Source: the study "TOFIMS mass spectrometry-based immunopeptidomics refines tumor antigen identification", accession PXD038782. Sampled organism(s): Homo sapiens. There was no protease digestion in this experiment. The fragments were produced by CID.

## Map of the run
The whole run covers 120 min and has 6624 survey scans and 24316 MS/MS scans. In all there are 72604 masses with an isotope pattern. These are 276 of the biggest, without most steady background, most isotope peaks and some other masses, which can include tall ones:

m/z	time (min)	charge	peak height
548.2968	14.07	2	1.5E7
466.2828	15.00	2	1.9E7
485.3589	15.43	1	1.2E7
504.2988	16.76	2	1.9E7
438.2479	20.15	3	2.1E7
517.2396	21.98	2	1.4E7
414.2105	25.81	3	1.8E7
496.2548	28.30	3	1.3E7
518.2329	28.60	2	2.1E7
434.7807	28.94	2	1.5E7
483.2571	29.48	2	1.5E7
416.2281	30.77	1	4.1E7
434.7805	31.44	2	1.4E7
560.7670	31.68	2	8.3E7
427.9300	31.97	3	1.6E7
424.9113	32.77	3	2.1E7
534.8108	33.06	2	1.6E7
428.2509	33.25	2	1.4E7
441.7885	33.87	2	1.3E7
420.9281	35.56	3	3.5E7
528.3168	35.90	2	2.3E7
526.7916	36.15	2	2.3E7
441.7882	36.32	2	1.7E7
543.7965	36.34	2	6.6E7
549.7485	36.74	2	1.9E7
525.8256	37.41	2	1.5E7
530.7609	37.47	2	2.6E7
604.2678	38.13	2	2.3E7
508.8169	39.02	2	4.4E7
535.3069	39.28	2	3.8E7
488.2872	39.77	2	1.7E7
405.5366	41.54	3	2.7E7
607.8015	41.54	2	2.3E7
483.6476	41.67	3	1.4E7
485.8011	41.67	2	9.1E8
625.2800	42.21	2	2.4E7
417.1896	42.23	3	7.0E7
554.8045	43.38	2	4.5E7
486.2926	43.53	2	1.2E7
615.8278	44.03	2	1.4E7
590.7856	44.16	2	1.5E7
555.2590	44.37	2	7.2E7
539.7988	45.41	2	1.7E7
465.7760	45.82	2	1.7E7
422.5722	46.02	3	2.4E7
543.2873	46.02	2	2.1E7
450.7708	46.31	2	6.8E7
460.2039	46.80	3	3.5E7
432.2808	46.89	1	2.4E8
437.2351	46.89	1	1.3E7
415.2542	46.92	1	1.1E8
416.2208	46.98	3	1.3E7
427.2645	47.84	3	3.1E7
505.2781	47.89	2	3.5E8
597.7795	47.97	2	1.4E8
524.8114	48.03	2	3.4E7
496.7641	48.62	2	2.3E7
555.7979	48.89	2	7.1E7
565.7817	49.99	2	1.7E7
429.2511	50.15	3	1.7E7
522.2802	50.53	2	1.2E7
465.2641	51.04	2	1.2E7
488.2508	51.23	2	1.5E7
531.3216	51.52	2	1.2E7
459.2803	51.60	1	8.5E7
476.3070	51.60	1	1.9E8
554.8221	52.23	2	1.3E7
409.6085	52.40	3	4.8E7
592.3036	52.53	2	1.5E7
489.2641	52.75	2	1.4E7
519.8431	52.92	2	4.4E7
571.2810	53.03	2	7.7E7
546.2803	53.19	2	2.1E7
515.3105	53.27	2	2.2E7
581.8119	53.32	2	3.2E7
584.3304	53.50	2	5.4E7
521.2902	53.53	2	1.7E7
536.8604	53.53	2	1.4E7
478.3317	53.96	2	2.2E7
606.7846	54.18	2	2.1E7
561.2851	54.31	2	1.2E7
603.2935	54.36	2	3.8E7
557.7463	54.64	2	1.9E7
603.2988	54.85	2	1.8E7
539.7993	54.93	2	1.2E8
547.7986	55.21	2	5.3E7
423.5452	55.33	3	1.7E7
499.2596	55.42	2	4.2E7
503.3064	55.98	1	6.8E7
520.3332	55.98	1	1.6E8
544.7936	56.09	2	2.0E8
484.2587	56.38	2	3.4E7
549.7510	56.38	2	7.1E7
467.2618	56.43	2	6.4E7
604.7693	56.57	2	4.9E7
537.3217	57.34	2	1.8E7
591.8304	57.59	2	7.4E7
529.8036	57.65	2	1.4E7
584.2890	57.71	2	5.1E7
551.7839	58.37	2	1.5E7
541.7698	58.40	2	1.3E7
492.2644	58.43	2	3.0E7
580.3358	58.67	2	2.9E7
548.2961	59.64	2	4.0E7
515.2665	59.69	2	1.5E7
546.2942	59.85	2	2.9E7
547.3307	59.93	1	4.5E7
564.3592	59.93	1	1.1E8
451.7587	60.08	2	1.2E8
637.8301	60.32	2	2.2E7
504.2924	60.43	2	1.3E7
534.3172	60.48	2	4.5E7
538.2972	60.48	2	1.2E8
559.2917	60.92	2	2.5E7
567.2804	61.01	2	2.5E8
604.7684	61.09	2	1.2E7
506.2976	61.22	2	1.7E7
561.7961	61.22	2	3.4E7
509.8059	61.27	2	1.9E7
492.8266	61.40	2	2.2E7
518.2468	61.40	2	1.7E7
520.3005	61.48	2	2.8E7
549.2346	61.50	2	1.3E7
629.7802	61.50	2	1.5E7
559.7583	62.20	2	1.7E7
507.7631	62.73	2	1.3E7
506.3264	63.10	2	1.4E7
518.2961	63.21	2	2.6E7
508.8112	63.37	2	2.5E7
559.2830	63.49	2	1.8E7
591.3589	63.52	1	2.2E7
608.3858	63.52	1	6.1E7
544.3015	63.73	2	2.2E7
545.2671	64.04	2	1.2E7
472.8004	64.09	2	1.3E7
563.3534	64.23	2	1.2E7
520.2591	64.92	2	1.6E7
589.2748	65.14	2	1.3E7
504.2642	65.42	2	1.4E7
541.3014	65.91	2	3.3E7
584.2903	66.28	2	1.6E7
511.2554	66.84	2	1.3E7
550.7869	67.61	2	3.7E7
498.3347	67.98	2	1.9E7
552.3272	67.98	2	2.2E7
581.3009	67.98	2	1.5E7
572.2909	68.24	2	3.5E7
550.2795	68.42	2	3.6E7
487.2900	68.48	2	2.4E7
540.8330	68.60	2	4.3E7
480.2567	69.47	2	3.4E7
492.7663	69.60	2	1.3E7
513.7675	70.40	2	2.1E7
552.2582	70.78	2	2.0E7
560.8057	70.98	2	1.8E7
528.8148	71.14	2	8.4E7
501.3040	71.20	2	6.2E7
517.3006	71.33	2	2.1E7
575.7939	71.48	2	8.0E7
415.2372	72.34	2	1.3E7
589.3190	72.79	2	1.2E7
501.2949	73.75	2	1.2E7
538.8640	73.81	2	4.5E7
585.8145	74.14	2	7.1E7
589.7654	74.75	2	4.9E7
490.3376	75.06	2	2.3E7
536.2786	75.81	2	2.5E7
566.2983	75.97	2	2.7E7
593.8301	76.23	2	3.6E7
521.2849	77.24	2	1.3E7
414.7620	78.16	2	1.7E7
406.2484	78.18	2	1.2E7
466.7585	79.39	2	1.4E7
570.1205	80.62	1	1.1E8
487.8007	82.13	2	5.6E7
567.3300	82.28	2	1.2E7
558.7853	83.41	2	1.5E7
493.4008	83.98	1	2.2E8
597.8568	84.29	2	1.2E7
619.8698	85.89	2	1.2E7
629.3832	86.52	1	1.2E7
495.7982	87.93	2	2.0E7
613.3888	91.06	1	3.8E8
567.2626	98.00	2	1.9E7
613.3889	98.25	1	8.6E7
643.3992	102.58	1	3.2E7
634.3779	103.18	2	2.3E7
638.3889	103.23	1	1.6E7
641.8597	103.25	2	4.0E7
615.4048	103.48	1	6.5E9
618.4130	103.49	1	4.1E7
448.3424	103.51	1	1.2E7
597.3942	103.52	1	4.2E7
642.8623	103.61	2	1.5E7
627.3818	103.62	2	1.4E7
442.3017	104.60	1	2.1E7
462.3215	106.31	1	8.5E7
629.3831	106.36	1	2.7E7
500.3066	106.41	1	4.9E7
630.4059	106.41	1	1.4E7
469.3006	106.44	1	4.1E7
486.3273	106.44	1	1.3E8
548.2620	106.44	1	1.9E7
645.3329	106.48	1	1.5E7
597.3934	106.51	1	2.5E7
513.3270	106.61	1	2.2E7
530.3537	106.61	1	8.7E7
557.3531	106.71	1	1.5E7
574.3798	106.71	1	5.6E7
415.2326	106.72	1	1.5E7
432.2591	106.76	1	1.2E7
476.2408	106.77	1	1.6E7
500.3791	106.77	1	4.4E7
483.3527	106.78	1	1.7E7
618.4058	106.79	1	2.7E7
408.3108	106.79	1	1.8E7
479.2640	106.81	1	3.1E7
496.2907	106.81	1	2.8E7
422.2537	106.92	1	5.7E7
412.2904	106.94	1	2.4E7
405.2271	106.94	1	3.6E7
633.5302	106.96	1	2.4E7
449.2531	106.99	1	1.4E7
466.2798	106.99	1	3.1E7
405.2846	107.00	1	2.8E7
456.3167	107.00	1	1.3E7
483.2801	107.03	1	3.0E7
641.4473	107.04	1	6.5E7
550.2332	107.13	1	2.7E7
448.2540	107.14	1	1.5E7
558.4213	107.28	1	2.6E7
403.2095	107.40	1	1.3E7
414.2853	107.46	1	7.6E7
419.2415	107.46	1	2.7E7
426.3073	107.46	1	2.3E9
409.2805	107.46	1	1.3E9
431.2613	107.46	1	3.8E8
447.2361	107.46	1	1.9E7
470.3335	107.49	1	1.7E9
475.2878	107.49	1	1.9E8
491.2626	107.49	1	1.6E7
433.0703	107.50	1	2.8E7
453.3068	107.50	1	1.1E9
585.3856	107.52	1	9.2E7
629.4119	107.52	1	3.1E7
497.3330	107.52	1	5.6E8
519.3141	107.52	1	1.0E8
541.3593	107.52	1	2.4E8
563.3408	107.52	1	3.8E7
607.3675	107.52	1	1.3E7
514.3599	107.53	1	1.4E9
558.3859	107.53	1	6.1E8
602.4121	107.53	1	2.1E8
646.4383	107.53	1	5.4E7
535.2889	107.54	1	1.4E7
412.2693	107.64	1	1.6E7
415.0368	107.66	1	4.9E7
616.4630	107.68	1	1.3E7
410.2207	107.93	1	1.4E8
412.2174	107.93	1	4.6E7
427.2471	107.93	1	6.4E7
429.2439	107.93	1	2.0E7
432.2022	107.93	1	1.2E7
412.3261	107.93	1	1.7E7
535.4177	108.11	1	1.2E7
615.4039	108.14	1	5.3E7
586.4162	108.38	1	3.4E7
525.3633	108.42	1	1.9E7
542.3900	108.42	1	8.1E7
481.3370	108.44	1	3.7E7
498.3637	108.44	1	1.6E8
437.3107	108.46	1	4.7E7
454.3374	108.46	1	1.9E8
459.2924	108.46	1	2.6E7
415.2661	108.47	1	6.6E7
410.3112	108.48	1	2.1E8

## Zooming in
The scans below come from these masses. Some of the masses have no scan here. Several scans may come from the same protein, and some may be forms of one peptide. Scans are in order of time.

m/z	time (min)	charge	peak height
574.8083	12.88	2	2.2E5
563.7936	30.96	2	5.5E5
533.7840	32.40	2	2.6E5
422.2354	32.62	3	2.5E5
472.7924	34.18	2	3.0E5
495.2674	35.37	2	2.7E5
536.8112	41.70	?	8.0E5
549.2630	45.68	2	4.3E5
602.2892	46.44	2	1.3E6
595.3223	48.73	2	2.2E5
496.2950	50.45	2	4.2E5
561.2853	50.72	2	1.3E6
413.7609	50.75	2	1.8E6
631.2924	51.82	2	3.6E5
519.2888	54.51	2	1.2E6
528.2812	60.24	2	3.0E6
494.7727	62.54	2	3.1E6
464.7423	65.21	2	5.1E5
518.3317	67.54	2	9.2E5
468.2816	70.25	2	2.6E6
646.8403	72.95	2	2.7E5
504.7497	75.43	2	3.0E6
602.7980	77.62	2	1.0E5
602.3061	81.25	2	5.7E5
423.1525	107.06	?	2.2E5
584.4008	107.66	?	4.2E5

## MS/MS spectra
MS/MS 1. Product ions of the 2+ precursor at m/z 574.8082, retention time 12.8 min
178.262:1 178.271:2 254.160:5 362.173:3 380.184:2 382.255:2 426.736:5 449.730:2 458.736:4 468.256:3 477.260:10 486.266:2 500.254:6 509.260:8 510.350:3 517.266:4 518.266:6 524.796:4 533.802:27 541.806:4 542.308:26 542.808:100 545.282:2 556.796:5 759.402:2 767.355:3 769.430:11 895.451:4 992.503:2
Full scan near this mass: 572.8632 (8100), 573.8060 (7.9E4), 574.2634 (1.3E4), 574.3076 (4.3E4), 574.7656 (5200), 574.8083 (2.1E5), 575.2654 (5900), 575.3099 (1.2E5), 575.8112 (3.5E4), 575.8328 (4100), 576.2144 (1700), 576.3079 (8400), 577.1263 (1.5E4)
Candidates, best first:
1. RPKKSGDM[Oxidation]TL [99%]
What each peak is: 380.184: y3, 767.355: y7, 895.451: y8, 992.503: y9, 254.160: b2, 382.255: b3, 510.350: b4, 769.430: b7, 458.736: b8++, 509.260: b9++, 362.173: y3-H2O, 449.730: b8-H2O++, 500.254: b9-H2O++, 542.808: precursor-CH4SO++

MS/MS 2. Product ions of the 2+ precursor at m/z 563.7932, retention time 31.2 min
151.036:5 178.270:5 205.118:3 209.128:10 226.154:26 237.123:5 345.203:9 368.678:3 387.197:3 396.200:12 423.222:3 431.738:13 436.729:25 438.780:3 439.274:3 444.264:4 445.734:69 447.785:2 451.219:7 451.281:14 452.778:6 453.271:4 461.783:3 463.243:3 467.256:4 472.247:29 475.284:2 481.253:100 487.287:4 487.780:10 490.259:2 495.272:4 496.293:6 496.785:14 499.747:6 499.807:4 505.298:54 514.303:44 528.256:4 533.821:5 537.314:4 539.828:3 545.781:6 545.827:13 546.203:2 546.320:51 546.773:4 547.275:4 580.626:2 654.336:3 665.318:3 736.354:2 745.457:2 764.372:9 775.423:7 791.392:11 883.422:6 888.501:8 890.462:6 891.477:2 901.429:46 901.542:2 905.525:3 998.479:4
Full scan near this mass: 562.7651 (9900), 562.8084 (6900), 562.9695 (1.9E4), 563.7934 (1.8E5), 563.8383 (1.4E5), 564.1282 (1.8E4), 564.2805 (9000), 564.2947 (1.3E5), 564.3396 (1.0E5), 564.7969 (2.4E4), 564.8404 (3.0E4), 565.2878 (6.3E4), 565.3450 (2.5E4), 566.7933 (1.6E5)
Candidates, best first:
1. KPHSGFHVAF [99%]
What each peak is: 237.123: y2, 764.372: y7, 901.429: y8, 451.219: y8++, 998.479: y9, 499.747: y9++, 226.154: b2, 654.336: b6, 791.392: b7, 396.200: b7++, 890.462: b8, 445.734: b8++, 481.253: b9++, 883.422: y8-H2O, 209.128: b2-NH3, 345.203: b3-H2O, 387.197: b7-H2O++, 436.729: b8-H2O++, 472.247: b9-H2O++

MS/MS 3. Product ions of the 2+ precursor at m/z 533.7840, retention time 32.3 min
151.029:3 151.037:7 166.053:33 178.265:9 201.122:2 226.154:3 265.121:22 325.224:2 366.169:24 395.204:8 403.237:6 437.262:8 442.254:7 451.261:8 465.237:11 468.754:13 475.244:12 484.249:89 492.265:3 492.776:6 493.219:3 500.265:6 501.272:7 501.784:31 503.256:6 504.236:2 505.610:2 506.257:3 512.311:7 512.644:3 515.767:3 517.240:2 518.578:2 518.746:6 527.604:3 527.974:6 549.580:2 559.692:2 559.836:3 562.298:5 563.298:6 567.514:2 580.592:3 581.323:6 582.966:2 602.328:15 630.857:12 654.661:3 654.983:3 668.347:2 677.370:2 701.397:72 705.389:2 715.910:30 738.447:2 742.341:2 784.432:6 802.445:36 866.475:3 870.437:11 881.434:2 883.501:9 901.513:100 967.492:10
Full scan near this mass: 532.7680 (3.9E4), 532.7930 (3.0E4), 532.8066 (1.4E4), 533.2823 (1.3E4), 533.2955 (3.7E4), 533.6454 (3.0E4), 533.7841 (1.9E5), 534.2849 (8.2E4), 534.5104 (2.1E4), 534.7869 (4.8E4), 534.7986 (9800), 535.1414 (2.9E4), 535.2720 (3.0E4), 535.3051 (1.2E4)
Candidates, best first:
1. VPKNYVTVM[Oxidation] [99%]
What each peak is: 166.053: y1, 265.121: y2, 366.169: y3, 465.237: y4, 742.341: y6, 870.437: y7, 967.492: y8, 484.249: y8++, 325.224: b3, 602.328: b5, 701.397: b6, 802.445: b7, 901.513: b8, 451.261: b8++, 201.122: y2-CH4SO, 475.244: y8-H2O++, 784.432: b7-H2O, 883.501: b8-H2O, 442.254: b8-H2O++, 501.784: precursor-CH4SO++, 226.154: internal PK

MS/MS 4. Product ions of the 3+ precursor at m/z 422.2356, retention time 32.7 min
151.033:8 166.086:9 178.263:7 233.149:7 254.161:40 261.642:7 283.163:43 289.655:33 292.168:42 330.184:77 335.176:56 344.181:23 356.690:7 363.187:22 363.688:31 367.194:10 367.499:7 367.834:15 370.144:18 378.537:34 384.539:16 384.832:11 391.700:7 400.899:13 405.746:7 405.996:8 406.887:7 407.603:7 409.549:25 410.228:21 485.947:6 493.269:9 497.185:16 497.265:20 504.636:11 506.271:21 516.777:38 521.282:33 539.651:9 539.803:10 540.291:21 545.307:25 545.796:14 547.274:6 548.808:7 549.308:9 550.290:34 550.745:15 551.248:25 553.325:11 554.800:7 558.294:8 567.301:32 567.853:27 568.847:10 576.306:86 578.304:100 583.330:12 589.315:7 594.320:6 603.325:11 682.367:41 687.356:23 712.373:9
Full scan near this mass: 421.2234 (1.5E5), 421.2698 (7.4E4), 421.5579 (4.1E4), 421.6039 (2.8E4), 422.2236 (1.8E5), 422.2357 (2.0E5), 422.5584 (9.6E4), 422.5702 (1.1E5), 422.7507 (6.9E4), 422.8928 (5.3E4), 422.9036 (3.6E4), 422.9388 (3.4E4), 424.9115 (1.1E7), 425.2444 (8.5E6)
Candidates, best first:
1. RPWLEGRHTL [99%]
What each peak is: 233.149: y2, 583.330: y5, 292.168: y5++, 712.373: y6, 356.690: y6++, 506.271: y8++, 554.800: y9++, 254.161: b2, 553.325: b4, 682.367: b5, 516.777: b8++, 567.301: b9++, 283.163: y5-H2O++, 497.265: y8-H2O++, 545.796: y9-H2O++, 558.294: b9-H2O++

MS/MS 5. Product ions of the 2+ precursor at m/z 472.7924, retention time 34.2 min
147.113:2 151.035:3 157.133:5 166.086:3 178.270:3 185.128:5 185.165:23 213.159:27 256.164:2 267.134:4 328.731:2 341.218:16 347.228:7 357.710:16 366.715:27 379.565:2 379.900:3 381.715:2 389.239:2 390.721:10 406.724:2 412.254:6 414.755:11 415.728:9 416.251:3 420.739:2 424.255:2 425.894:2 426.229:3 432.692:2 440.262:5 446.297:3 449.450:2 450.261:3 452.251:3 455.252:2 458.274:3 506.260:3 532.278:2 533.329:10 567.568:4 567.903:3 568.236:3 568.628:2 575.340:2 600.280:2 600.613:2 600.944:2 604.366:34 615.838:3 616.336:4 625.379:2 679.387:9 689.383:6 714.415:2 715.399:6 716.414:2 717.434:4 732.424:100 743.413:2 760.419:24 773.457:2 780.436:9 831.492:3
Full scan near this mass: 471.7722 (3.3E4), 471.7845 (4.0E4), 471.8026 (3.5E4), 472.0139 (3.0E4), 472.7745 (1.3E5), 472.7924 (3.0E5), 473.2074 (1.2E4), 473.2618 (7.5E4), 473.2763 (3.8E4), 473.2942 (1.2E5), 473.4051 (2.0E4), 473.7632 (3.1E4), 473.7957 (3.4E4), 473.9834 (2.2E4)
Candidates, best first:
1. IVQASVSLK [99%]
What each peak is: 147.113: y1, 347.228: y3, 446.297: y4, 533.329: y5, 604.366: y6, 732.424: y7, 366.715: y7++, 831.492: y8, 416.251: y8++, 213.159: b2, 341.218: b3, 412.254: b4, 714.415: y7-H2O, 715.399: y7-NH3, 357.710: y7-H2O++, 185.165: a2

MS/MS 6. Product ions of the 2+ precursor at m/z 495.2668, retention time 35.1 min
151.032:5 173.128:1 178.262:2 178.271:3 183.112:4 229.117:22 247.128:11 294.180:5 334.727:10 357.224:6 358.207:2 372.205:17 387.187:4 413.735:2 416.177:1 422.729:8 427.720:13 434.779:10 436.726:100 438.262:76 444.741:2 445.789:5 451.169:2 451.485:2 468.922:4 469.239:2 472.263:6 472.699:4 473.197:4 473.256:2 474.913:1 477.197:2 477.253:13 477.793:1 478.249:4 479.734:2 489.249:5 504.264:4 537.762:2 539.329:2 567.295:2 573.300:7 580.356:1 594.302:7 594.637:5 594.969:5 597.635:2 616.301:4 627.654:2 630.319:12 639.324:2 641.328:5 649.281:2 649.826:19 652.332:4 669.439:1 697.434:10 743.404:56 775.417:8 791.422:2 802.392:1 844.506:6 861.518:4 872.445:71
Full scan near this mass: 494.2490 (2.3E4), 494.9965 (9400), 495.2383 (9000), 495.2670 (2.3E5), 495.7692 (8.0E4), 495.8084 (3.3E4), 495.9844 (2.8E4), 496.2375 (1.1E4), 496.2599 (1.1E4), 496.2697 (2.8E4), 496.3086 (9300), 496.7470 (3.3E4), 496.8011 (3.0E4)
Candidates, best first:
1. RTVESGLEV [90%]
What each peak is: 247.128: y2, 504.264: y5, 357.224: b3, 573.300: b5, 630.319: b6, 743.404: b7, 372.205: b7++, 872.445: b8, 436.726: b8++, 229.117: y2-H2O, 469.239: b4-NH3, 427.720: b8-H2O++, 387.187: internal ESGL

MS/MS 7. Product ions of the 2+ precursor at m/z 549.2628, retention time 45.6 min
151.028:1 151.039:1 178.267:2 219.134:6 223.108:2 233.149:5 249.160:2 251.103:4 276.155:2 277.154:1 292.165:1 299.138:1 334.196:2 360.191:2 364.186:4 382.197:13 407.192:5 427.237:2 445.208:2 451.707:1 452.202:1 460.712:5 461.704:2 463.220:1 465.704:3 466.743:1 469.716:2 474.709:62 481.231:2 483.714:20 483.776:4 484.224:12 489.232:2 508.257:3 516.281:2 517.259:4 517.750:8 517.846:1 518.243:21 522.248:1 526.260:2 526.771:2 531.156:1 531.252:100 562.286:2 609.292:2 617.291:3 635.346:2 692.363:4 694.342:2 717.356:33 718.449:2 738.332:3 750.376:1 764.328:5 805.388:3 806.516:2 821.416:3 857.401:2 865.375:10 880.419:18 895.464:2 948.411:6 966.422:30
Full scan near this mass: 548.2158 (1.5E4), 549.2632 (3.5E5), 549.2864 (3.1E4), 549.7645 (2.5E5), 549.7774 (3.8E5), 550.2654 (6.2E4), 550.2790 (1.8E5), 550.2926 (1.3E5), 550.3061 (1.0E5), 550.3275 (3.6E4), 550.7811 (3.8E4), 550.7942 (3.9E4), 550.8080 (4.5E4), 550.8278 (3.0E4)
Candidates, best first:
1. YPVEQM[Oxidation]TTI [99%]
What each peak is: 233.149: y2, 334.196: y3, 481.231: y4, 609.292: y5, 738.332: y6, 360.191: b3, 489.232: b4, 617.291: b5, 764.328: b6, 865.375: b7, 966.422: b8, 463.220: y4-H2O, 948.411: b8-H2O, 517.259: precursor-CH4SO++
Another precursor seems to contribute: KYDPNVYSI, charge 2, m/z 549.78; its peaks: 219.134: y2, 292.165: b2, 382.197: y3, 407.192: b3, 692.363: y6, 717.356: b6, 880.419: b7

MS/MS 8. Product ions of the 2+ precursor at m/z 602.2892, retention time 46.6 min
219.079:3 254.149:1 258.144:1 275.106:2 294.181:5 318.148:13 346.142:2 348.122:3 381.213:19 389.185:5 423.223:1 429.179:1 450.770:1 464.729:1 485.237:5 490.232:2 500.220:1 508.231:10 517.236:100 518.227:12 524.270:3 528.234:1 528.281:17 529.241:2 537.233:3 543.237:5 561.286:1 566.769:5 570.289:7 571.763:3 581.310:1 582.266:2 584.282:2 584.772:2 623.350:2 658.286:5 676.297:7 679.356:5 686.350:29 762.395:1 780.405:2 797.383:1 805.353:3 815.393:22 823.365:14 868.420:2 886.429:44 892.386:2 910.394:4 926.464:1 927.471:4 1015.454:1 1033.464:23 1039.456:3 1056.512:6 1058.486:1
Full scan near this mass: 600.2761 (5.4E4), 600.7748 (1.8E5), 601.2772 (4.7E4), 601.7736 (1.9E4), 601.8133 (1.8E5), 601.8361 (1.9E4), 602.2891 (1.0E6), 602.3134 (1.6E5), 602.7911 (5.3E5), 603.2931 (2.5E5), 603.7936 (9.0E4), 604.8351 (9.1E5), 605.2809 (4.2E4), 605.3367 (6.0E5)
Candidates, best first:
1. AVM[Oxidation]AESAFSFK [99%]
What each peak is: 294.181: y2, 381.213: y3, 528.281: y4, 686.350: y6, 815.393: y7, 886.429: y8, 1033.464: y9, 517.236: y9++, 566.769: y10++, 318.148: b3, 389.185: b4, 518.227: b5, 676.297: b7, 823.365: b8, 910.394: b9, 581.310: y5-H2O, 797.383: y7-H2O, 868.420: y8-H2O, 1015.454: y9-H2O, 485.237: y9-CH4SO++, 508.231: y9-H2O++, 254.149: b3-CH4SO, 500.220: b5-H2O, 658.286: b7-H2O, 805.353: b8-H2O, 892.386: b9-H2O, 1039.456: b10-H2O, 490.232: a5, 570.289: precursor-CH4SO++, 219.079: internal M[Oxidation]A, 348.122: internal M[Oxidation]AE

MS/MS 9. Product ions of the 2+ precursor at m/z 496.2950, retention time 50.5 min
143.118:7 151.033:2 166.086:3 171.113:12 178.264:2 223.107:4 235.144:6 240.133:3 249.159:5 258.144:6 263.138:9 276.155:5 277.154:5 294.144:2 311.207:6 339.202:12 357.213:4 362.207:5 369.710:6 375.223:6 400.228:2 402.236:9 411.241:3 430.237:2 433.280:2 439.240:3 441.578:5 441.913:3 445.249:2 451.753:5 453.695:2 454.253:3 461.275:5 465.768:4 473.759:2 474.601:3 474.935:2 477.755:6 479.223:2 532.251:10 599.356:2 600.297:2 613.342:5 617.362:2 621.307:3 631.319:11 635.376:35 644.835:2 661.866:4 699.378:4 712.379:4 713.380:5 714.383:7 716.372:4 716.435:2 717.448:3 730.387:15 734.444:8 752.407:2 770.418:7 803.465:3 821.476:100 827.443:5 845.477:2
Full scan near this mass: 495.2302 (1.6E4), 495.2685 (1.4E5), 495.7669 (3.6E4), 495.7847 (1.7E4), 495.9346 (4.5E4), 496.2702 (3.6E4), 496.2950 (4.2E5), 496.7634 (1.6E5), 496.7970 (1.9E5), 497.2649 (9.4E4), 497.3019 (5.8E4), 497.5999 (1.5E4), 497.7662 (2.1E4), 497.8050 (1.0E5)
Candidates, best first:
1. AVSVFLVEK [99%]
What each peak is: 276.155: y2, 375.223: y3, 635.376: y5, 734.444: y6, 821.476: y7, 411.241: y7++, 171.113: b2, 258.144: b3, 357.213: b4, 617.362: b6, 716.435: b7, 845.477: b8, 803.465: y7-H2O, 402.236: y7-H2O++, 240.133: b3-H2O, 339.202: b4-H2O, 599.356: b6-H2O, 143.118: a2

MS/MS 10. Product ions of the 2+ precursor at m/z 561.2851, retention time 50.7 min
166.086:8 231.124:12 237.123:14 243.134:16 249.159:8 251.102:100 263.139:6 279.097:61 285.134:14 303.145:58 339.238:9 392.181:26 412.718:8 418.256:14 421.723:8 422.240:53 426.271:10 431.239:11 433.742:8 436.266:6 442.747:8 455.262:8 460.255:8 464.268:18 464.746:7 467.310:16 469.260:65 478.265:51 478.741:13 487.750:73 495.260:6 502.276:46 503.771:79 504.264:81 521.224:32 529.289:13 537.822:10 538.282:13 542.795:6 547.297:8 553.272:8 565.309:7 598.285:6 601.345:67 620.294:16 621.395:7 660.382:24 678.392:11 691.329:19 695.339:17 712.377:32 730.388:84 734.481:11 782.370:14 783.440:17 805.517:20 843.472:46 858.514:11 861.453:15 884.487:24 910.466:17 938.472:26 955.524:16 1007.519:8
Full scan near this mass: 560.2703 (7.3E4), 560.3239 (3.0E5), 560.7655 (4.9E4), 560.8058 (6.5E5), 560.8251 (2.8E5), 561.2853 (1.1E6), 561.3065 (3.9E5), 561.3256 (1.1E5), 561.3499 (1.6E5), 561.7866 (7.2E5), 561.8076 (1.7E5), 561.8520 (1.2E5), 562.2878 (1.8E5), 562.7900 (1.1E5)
Candidates, best first:
1. DYLEVAKHF [99%]
What each peak is: 166.086: y1, 303.145: y2, 431.239: y3, 502.276: y4, 601.345: y5, 730.388: y6, 843.472: y7, 422.240: y7++, 503.771: y8++, 279.097: b2, 392.181: b3, 521.224: b4, 620.294: b5, 691.329: b6, 478.741: b8++, 285.134: y2-H2O, 712.377: y6-H2O, 495.260: y8-NH3++, 938.472: b8-H2O, 251.102: a2, 243.134: internal LE, 436.266: internal VAKH
Another precursor seems to contribute: LPKSPPYTAF, charge 2, m/z 560.81; its peaks: 237.123: y2, 339.238: b3, 426.271: b4, 598.285: y5, 695.339: y6, 782.370: y7, 783.440: b7, 884.487: b8, 910.466: y8, 955.524: b9, 1007.519: y9

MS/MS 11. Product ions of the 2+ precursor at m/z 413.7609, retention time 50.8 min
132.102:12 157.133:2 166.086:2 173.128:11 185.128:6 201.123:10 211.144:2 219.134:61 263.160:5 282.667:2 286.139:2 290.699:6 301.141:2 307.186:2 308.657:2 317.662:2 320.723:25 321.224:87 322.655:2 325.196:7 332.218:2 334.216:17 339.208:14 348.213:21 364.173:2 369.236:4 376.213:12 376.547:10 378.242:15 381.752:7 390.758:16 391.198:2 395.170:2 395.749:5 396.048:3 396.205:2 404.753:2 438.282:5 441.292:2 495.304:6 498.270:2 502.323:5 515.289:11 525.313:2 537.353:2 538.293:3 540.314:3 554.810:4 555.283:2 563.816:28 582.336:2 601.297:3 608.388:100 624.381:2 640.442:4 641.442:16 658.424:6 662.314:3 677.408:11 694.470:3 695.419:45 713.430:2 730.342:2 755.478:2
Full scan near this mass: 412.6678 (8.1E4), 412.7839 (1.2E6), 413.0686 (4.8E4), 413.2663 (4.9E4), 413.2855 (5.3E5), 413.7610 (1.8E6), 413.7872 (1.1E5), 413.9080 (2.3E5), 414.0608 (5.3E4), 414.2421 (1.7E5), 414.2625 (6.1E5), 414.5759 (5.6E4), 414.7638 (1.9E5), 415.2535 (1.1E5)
Candidates, best first:
1. APRLGISL [99%]
What each peak is: 132.102: y1, 219.134: y2, 332.218: y3, 502.323: y5, 658.424: y6, 755.478: y7, 378.242: y7++, 325.196: b3, 438.282: b4, 495.304: b5, 608.388: b6, 695.419: b7, 348.213: b7++, 201.123: y2-H2O, 369.236: y7-H2O++, 307.186: b3-H2O, 677.408: b7-H2O, 339.208: b7-H2O++, 404.753: precursor-H2O++, 537.353: internal PRLGI, 624.381: internal PRLGIS

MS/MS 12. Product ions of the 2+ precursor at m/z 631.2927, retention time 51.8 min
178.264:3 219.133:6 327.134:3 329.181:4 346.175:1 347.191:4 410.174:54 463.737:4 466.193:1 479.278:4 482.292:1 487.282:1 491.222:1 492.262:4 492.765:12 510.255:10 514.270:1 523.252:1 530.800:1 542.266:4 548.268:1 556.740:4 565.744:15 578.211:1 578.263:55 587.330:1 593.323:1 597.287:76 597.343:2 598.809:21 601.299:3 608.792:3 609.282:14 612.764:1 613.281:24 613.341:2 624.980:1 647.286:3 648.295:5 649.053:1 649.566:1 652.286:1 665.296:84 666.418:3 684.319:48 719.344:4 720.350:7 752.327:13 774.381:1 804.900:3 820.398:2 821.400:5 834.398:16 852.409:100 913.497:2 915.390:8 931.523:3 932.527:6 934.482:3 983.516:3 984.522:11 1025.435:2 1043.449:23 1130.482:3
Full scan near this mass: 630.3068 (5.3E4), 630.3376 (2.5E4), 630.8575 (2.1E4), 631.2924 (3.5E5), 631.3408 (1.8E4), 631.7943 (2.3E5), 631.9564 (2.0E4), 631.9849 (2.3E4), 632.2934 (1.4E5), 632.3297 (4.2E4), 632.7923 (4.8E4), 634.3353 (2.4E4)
Candidates, best first:
1. VYM[Oxidation]PASSYQSL [99%]
What each peak is: 219.133: y2, 347.191: y3, 510.255: y4, 597.287: y5, 684.319: y6, 852.409: y8, 410.174: b3, 578.263: b5, 665.296: b6, 752.327: b7, 915.390: b8, 1043.449: b9, 1130.482: b10, 329.181: y3-H2O, 834.398: y8-H2O, 346.175: b3-CH4SO, 601.299: b6-CH4SO, 647.286: b6-H2O, 1025.435: b9-H2O, 466.193: internal SSYQ

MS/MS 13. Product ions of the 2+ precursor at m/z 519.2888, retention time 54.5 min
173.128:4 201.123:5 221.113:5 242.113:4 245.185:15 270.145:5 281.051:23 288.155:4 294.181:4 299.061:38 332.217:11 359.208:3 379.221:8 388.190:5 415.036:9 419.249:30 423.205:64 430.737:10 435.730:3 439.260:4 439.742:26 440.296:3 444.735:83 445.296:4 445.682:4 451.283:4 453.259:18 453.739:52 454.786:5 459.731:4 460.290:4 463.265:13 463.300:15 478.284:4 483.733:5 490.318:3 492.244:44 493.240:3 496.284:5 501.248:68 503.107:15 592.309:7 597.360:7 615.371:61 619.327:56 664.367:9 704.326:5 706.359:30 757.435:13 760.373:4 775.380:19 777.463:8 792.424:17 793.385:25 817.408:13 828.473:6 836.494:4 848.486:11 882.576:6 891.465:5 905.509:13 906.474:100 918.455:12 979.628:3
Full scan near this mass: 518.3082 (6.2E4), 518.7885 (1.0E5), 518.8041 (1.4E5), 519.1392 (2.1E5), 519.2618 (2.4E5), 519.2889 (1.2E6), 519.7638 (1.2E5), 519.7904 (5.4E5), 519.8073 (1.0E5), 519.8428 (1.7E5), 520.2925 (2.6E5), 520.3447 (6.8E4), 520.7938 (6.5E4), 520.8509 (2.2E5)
Candidates, best first:
1. KFM[Oxidation]PVSSLI [99%]
What each peak is: 245.185: y2, 332.217: y3, 419.249: y4, 615.371: y6, 423.205: b3, 619.327: b5, 706.359: b6, 793.385: b7, 906.474: b8, 453.739: b8++, 597.360: y6-H2O, 891.465: y8-H2O, 359.208: b3-CH4SO, 775.380: b7-H2O, 388.190: b7-H2O++, 444.735: b8-H2O++, 173.128: internal SL-CO, 201.123: internal SL, 270.145: internal SSL-H2O, 288.155: internal SSL

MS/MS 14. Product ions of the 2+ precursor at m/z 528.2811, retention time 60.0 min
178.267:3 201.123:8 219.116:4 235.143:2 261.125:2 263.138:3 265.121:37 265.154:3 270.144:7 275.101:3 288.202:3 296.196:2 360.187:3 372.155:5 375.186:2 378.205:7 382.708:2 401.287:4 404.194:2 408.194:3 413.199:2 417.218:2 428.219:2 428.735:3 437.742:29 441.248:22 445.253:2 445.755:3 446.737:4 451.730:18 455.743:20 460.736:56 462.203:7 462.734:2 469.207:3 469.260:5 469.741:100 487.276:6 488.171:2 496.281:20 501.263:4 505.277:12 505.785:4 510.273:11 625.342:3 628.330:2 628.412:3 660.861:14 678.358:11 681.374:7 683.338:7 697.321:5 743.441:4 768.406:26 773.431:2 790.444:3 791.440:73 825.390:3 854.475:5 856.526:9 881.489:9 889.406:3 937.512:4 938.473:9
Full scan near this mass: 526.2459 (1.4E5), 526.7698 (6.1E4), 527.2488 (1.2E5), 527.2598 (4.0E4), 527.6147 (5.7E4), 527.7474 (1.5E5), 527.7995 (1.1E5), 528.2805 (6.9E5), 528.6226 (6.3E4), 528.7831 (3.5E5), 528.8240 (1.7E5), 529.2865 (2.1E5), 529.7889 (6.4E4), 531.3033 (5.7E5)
Candidates, best first:
1. SSLSRFLM[Oxidation]V [99%]
What each peak is: 265.121: y2, 378.205: y3, 681.374: y5, 768.406: y6, 881.489: y7, 441.248: y7++, 375.186: b4, 678.358: b6, 791.440: b7, 938.473: b8, 469.741: b8++, 201.123: y2-CH4SO, 270.144: b3-H2O, 773.431: b7-H2O, 460.736: b8-H2O++, 496.281: precursor-CH4SO++, 261.125: internal LM[Oxidation], 408.194: internal FLM[Oxidation]

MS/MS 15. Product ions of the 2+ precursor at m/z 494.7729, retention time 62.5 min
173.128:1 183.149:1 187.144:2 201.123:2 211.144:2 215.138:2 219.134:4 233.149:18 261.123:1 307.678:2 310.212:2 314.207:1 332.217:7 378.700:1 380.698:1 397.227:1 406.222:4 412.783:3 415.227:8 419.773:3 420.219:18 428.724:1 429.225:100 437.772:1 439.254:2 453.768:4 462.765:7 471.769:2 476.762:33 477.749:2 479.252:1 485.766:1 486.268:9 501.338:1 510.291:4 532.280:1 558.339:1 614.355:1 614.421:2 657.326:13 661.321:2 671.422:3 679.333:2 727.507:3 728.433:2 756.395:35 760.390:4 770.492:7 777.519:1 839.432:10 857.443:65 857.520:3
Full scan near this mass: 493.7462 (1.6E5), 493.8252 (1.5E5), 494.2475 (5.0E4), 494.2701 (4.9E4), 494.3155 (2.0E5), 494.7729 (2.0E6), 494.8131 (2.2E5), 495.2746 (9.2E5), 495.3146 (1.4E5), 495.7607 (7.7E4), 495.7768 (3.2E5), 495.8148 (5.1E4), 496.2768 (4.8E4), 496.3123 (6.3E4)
Candidates, best first:
1. LPVEAM[Oxidation]VTI [99%]
What each peak is: 233.149: y2, 332.217: y3, 479.252: y4, 679.333: y6, 211.144: b2, 310.212: b3, 439.254: b4, 510.291: b5, 657.326: b6, 756.395: b7, 857.443: b8, 215.138: y2-H2O, 314.207: y3-H2O, 532.280: y5-H2O, 661.321: y6-H2O, 760.390: y7-H2O, 839.432: b8-H2O, 183.149: a2, 485.766: precursor-H2O++, 173.128: internal VT-CO, 201.123: internal VT
Another precursor seems to contribute: LPHPIIVSI, charge 2, m/z 494.81; its peaks: 219.134: y2, 558.339: b5, 671.422: b6, 770.492: b7, 857.520: b8

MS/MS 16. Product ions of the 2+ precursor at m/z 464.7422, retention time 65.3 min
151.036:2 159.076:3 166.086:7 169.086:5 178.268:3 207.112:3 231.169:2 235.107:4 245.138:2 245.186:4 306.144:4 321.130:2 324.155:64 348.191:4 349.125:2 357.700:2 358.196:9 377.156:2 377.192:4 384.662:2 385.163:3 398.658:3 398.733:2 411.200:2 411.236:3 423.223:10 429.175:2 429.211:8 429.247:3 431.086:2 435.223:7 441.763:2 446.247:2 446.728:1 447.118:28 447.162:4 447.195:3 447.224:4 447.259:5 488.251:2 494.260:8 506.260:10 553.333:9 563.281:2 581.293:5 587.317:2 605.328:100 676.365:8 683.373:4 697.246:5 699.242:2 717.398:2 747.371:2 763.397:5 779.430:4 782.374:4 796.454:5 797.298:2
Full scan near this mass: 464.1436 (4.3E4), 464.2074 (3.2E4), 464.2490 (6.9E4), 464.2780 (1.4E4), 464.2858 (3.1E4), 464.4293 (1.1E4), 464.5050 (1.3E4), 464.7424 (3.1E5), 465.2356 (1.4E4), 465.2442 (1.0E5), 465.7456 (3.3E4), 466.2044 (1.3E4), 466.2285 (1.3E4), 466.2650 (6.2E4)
Candidates, best first:
1. AYLSAVGTF [99%]
What each peak is: 166.086: y1, 324.155: y3, 423.223: y4, 494.260: y5, 581.293: y6, 235.107: b2, 348.191: b3, 435.223: b4, 506.260: b5, 605.328: b6, 763.397: b8, 306.144: y3-H2O, 563.281: y6-H2O, 676.365: y7-H2O, 488.251: b5-H2O, 587.317: b6-H2O, 207.112: a2, 159.076: internal SA

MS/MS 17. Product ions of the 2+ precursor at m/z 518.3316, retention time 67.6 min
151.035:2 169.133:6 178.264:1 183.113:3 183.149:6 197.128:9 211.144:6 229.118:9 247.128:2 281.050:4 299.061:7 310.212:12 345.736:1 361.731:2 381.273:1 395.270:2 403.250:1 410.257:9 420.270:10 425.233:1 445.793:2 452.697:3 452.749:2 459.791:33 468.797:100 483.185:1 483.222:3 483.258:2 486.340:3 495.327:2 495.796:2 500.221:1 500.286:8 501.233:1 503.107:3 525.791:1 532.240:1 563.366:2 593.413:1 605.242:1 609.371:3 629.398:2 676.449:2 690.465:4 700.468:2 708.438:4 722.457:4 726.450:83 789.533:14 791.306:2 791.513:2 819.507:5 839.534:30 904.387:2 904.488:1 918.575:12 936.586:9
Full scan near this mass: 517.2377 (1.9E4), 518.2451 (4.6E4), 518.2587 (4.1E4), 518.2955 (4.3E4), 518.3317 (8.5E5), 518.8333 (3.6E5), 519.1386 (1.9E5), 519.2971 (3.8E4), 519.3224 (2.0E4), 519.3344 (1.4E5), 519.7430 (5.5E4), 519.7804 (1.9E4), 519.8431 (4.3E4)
Candidates, best first:
1. VPLPRLLEV [99%]
What each peak is: 247.128: y2, 629.398: y5, 726.450: y6, 839.534: y7, 420.270: y7++, 936.586: y8, 468.797: y8++, 197.128: b2, 310.212: b3, 563.366: b5, 676.449: b6, 789.533: b7, 395.270: b7++, 918.575: b8, 459.791: b8++, 229.118: y2-H2O, 708.438: y6-H2O, 169.133: a2, 183.149: internal PL-CO, 211.144: internal PL, 609.371: internal PRLLE, 690.465: internal PLPRLL

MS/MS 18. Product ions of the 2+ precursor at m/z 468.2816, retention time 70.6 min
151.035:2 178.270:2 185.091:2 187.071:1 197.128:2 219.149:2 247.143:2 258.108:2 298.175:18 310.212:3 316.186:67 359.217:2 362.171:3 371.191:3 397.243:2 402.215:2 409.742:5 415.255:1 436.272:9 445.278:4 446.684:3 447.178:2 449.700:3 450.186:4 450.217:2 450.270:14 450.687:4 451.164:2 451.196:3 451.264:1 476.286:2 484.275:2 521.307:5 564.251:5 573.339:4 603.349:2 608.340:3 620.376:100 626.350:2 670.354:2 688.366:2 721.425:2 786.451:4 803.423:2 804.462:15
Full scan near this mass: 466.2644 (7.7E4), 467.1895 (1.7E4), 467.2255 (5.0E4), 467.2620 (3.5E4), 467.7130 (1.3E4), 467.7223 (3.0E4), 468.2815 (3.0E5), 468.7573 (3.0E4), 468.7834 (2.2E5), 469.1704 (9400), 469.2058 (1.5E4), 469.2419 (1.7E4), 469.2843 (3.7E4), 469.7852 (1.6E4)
Candidates, best first:
1. VPLPNVPSI [99%]
What each peak is: 316.186: y3, 415.255: y4, 626.350: y6, 197.128: b2, 310.212: b3, 521.307: b5, 620.376: b6, 804.462: b8, 298.175: y3-H2O, 397.243: y4-H2O, 608.340: y6-H2O, 721.425: y7-H2O, 603.349: b6-NH3, 786.451: b8-H2O, 185.091: internal PS

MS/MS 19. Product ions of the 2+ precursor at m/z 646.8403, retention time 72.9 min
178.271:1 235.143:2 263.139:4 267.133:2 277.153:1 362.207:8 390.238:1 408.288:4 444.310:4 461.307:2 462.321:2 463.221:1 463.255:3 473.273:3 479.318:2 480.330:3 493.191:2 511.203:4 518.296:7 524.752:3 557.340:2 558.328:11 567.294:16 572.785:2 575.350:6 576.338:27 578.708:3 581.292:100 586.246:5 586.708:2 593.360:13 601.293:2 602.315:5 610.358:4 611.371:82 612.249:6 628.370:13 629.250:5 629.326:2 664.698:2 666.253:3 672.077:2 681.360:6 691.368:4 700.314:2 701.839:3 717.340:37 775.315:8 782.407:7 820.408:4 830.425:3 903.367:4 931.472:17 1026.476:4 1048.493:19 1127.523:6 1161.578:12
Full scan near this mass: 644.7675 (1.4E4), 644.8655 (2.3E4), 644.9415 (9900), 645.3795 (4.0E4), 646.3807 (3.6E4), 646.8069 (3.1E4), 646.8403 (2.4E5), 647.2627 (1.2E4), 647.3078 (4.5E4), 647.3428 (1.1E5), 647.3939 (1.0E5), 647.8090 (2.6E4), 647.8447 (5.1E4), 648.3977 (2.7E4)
Candidates, best first:
1. VYVTIDENNIL [99%]
What each peak is: 473.273: y4, 602.315: y5, 717.340: y6, 830.425: y7, 931.472: y8, 263.139: b2, 362.207: b3, 463.255: b4, 576.338: b5, 691.368: b6, 820.408: b7, 1048.493: b9, 1161.578: b10, 700.314: y6-NH3, 558.328: b5-H2O, 235.143: a2
Another precursor seems to contribute: LYLQYTDETF, charge 2, m/z 646.81; its peaks: 267.133: y2, 277.153: b2, 390.238: b3, 511.203: y4, 518.296: b4, 612.249: y5, 681.360: b5, 775.315: y6, 782.407: b6, 903.367: y7, 1026.476: b8, 1127.523: b9

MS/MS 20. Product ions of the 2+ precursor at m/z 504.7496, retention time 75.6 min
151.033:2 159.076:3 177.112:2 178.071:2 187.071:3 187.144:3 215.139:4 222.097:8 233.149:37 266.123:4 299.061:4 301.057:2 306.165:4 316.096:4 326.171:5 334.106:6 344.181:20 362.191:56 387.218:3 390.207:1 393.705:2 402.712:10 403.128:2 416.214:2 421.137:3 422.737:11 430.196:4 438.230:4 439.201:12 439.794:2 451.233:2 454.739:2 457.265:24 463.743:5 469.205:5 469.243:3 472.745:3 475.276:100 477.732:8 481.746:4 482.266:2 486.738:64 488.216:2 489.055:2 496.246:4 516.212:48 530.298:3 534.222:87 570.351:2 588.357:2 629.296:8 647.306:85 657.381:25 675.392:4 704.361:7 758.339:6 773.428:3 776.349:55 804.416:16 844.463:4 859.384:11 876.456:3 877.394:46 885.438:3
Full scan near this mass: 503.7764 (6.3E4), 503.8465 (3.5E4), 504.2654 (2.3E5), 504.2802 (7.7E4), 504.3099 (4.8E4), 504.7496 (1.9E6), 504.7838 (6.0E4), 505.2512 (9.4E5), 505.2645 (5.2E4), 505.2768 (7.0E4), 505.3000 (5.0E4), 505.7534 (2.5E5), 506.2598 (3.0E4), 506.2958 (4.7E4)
Candidates, best first:
1. DAM[Oxidation]SILETI [99%]
What each peak is: 233.149: y2, 362.191: y3, 475.276: y4, 588.357: y5, 675.392: y6, 187.071: b2, 334.106: b3, 421.137: b4, 534.222: b5, 647.306: b6, 776.349: b7, 877.394: b8, 215.139: y2-H2O, 344.181: y3-H2O, 457.265: y4-H2O, 570.351: y5-H2O, 657.381: y6-H2O, 804.416: y7-H2O, 316.096: b3-H2O, 403.128: b4-H2O, 516.212: b5-H2O, 629.296: b6-H2O, 758.339: b7-H2O, 859.384: b8-H2O, 159.076: a2

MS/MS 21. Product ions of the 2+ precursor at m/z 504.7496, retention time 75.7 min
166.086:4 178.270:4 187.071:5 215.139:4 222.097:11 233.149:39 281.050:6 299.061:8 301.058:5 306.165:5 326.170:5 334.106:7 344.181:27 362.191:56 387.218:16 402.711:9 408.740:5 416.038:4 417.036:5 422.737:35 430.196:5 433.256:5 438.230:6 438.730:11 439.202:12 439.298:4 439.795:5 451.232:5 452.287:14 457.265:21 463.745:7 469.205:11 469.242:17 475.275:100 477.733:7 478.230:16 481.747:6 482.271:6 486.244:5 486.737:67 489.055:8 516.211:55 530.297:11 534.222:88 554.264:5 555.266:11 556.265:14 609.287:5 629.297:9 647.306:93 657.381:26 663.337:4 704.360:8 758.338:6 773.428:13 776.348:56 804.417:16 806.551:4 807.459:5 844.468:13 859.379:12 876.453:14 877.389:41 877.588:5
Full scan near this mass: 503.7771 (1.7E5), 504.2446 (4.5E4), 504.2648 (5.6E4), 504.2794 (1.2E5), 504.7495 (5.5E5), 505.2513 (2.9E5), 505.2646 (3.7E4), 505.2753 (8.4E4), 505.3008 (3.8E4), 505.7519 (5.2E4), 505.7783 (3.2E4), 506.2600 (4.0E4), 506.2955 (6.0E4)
The same precursor as scan 20 and at about the same time. The peaks in common include scan 20's b3, b5, b6, b7, b8, y2, y3 and y4.
Candidates, best first:
1. DAM[Oxidation]SILETI [99%]
What each peak is: 233.149: y2, 362.191: y3, 475.275: y4, 187.071: b2, 334.106: b3, 534.222: b5, 647.306: b6, 776.348: b7, 877.389: b8, 215.139: y2-H2O, 344.181: y3-H2O, 457.265: y4-H2O, 657.381: y6-H2O, 804.417: y7-H2O, 516.211: b5-H2O, 629.297: b6-H2O, 758.338: b7-H2O, 859.379: b8-H2O

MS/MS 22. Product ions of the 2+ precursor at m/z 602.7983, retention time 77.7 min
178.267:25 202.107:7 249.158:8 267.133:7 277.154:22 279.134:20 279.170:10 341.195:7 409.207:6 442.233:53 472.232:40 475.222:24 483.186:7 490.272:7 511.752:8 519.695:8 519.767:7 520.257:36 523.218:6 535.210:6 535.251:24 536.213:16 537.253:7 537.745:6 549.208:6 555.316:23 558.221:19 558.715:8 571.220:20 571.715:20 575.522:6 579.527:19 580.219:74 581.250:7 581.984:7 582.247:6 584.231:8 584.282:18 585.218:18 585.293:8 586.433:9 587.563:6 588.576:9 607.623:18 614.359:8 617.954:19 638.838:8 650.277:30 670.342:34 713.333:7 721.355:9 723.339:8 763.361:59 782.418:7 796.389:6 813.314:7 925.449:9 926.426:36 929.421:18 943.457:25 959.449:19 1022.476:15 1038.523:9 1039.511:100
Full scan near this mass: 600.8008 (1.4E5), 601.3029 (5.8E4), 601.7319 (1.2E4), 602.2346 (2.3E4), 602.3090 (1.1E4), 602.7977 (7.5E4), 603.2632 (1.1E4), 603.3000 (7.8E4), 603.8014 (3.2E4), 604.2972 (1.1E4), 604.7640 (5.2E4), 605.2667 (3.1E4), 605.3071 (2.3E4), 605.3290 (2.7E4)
Candidates, best first:
1. VYSNADIYLF [99%]
What each peak is: 279.170: y2, 442.233: y3, 555.316: y4, 670.342: y5, 535.251: b5, 650.277: b6, 763.361: b7, 926.426: b8, 1039.511: b9, 1022.476: b9-NH3

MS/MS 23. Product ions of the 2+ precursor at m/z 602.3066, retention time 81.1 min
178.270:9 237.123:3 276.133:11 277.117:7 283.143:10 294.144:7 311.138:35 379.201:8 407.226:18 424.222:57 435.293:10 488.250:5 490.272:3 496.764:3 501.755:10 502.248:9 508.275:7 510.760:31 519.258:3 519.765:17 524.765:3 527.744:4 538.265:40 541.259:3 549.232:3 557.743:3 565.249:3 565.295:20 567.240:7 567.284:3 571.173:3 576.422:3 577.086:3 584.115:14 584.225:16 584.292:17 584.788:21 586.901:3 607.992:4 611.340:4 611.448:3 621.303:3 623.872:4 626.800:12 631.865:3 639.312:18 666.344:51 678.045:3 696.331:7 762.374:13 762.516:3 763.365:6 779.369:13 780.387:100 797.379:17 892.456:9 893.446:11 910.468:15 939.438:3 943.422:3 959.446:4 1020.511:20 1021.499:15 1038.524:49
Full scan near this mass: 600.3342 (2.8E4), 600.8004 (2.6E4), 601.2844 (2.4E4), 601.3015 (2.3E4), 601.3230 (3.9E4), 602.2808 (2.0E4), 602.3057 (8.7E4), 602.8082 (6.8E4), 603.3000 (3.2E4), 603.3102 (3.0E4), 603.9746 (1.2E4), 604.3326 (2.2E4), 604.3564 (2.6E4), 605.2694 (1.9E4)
Candidates, best first:
1. FYINTGTLQF [99%]
What each peak is: 294.144: y2, 407.226: y3, 508.275: y4, 565.295: y5, 666.344: y6, 780.387: y7, 311.138: b2, 424.222: b3, 538.265: b4, 639.312: b5, 696.331: b6, 797.379: b7, 910.468: b8, 1038.524: b9, 276.133: y2-H2O, 277.117: y2-NH3, 762.374: y7-H2O, 763.365: y7-NH3, 621.303: b5-H2O, 779.369: b7-H2O, 892.456: b8-H2O, 893.446: b8-NH3, 1020.511: b9-H2O, 1021.499: b9-NH3, 283.143: a2

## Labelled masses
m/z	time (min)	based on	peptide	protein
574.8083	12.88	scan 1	RPKKSGDM[Oxidation]TL	BOD1L1
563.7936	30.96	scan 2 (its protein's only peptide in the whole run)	KPHSGFHVAF	MICU2 (rests on one peptide)
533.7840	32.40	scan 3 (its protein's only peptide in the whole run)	VPKNYVTVM[Oxidation]	NCK1 (rests on one peptide)
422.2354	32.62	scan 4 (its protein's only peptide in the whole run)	RPWLEGRHTL	EIF2B4 (rests on one peptide)
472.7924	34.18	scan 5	IVQASVSLK	ABCC1
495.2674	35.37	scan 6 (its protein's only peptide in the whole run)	RTVESGLEV	HCFC1 (rests on one peptide)
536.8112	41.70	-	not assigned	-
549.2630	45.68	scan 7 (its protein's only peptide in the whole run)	YPVEQM[Oxidation]TTI	RNF144A (rests on one peptide)
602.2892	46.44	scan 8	AVM[Oxidation]AESAFSFK	COPS8
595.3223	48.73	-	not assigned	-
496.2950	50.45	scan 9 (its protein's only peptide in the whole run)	AVSVFLVEK	SLC2A2 (rests on one peptide)
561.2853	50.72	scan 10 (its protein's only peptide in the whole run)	DYLEVAKHF	ATF4 (rests on one peptide)
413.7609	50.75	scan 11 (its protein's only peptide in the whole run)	APRLGISL	CTU1 (rests on one peptide)
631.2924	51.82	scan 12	VYM[Oxidation]PASSYQSL	HYCC2
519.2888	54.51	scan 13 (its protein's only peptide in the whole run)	KFM[Oxidation]PVSSLI	FTSJ3 (rests on one peptide)
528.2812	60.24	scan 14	SSLSRFLM[Oxidation]V	HERPUD1
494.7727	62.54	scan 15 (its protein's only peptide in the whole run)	LPVEAM[Oxidation]VTI	WRNIP1 (rests on one peptide)
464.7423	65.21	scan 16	AYLSAVGTF	ABCC1
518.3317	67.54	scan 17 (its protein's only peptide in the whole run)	VPLPRLLEV	NUP155 (rests on one peptide)
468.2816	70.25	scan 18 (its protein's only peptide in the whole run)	VPLPNVPSI	CHMP4B (or a close relative) (rests on one peptide)
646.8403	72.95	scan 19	VYVTIDENNIL	ABCC1
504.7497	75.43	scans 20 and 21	DAM[Oxidation]SILETI	BOD1L1
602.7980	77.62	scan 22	VYSNADIYLF	ABCC1
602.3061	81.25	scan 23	FYINTGTLQF	UBN2
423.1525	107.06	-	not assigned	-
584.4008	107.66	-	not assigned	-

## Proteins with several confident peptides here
- Scans 1, 20 and 21: 2 peptides of Biorientation of chromosomes in cell division protein 1-like 1 (BOD1L1, Q8NFC6). These scans cover residues 200-208 and 1104-1113 of its 3051 residues.
- Scans 5, 16, 19 and 22: 4 peptides of Multidrug resistance-associated protein 1 (ABCC1, P33527). These scans cover residues 543-551, 567-577, 606-614 and 782-791 of its 1531 residues.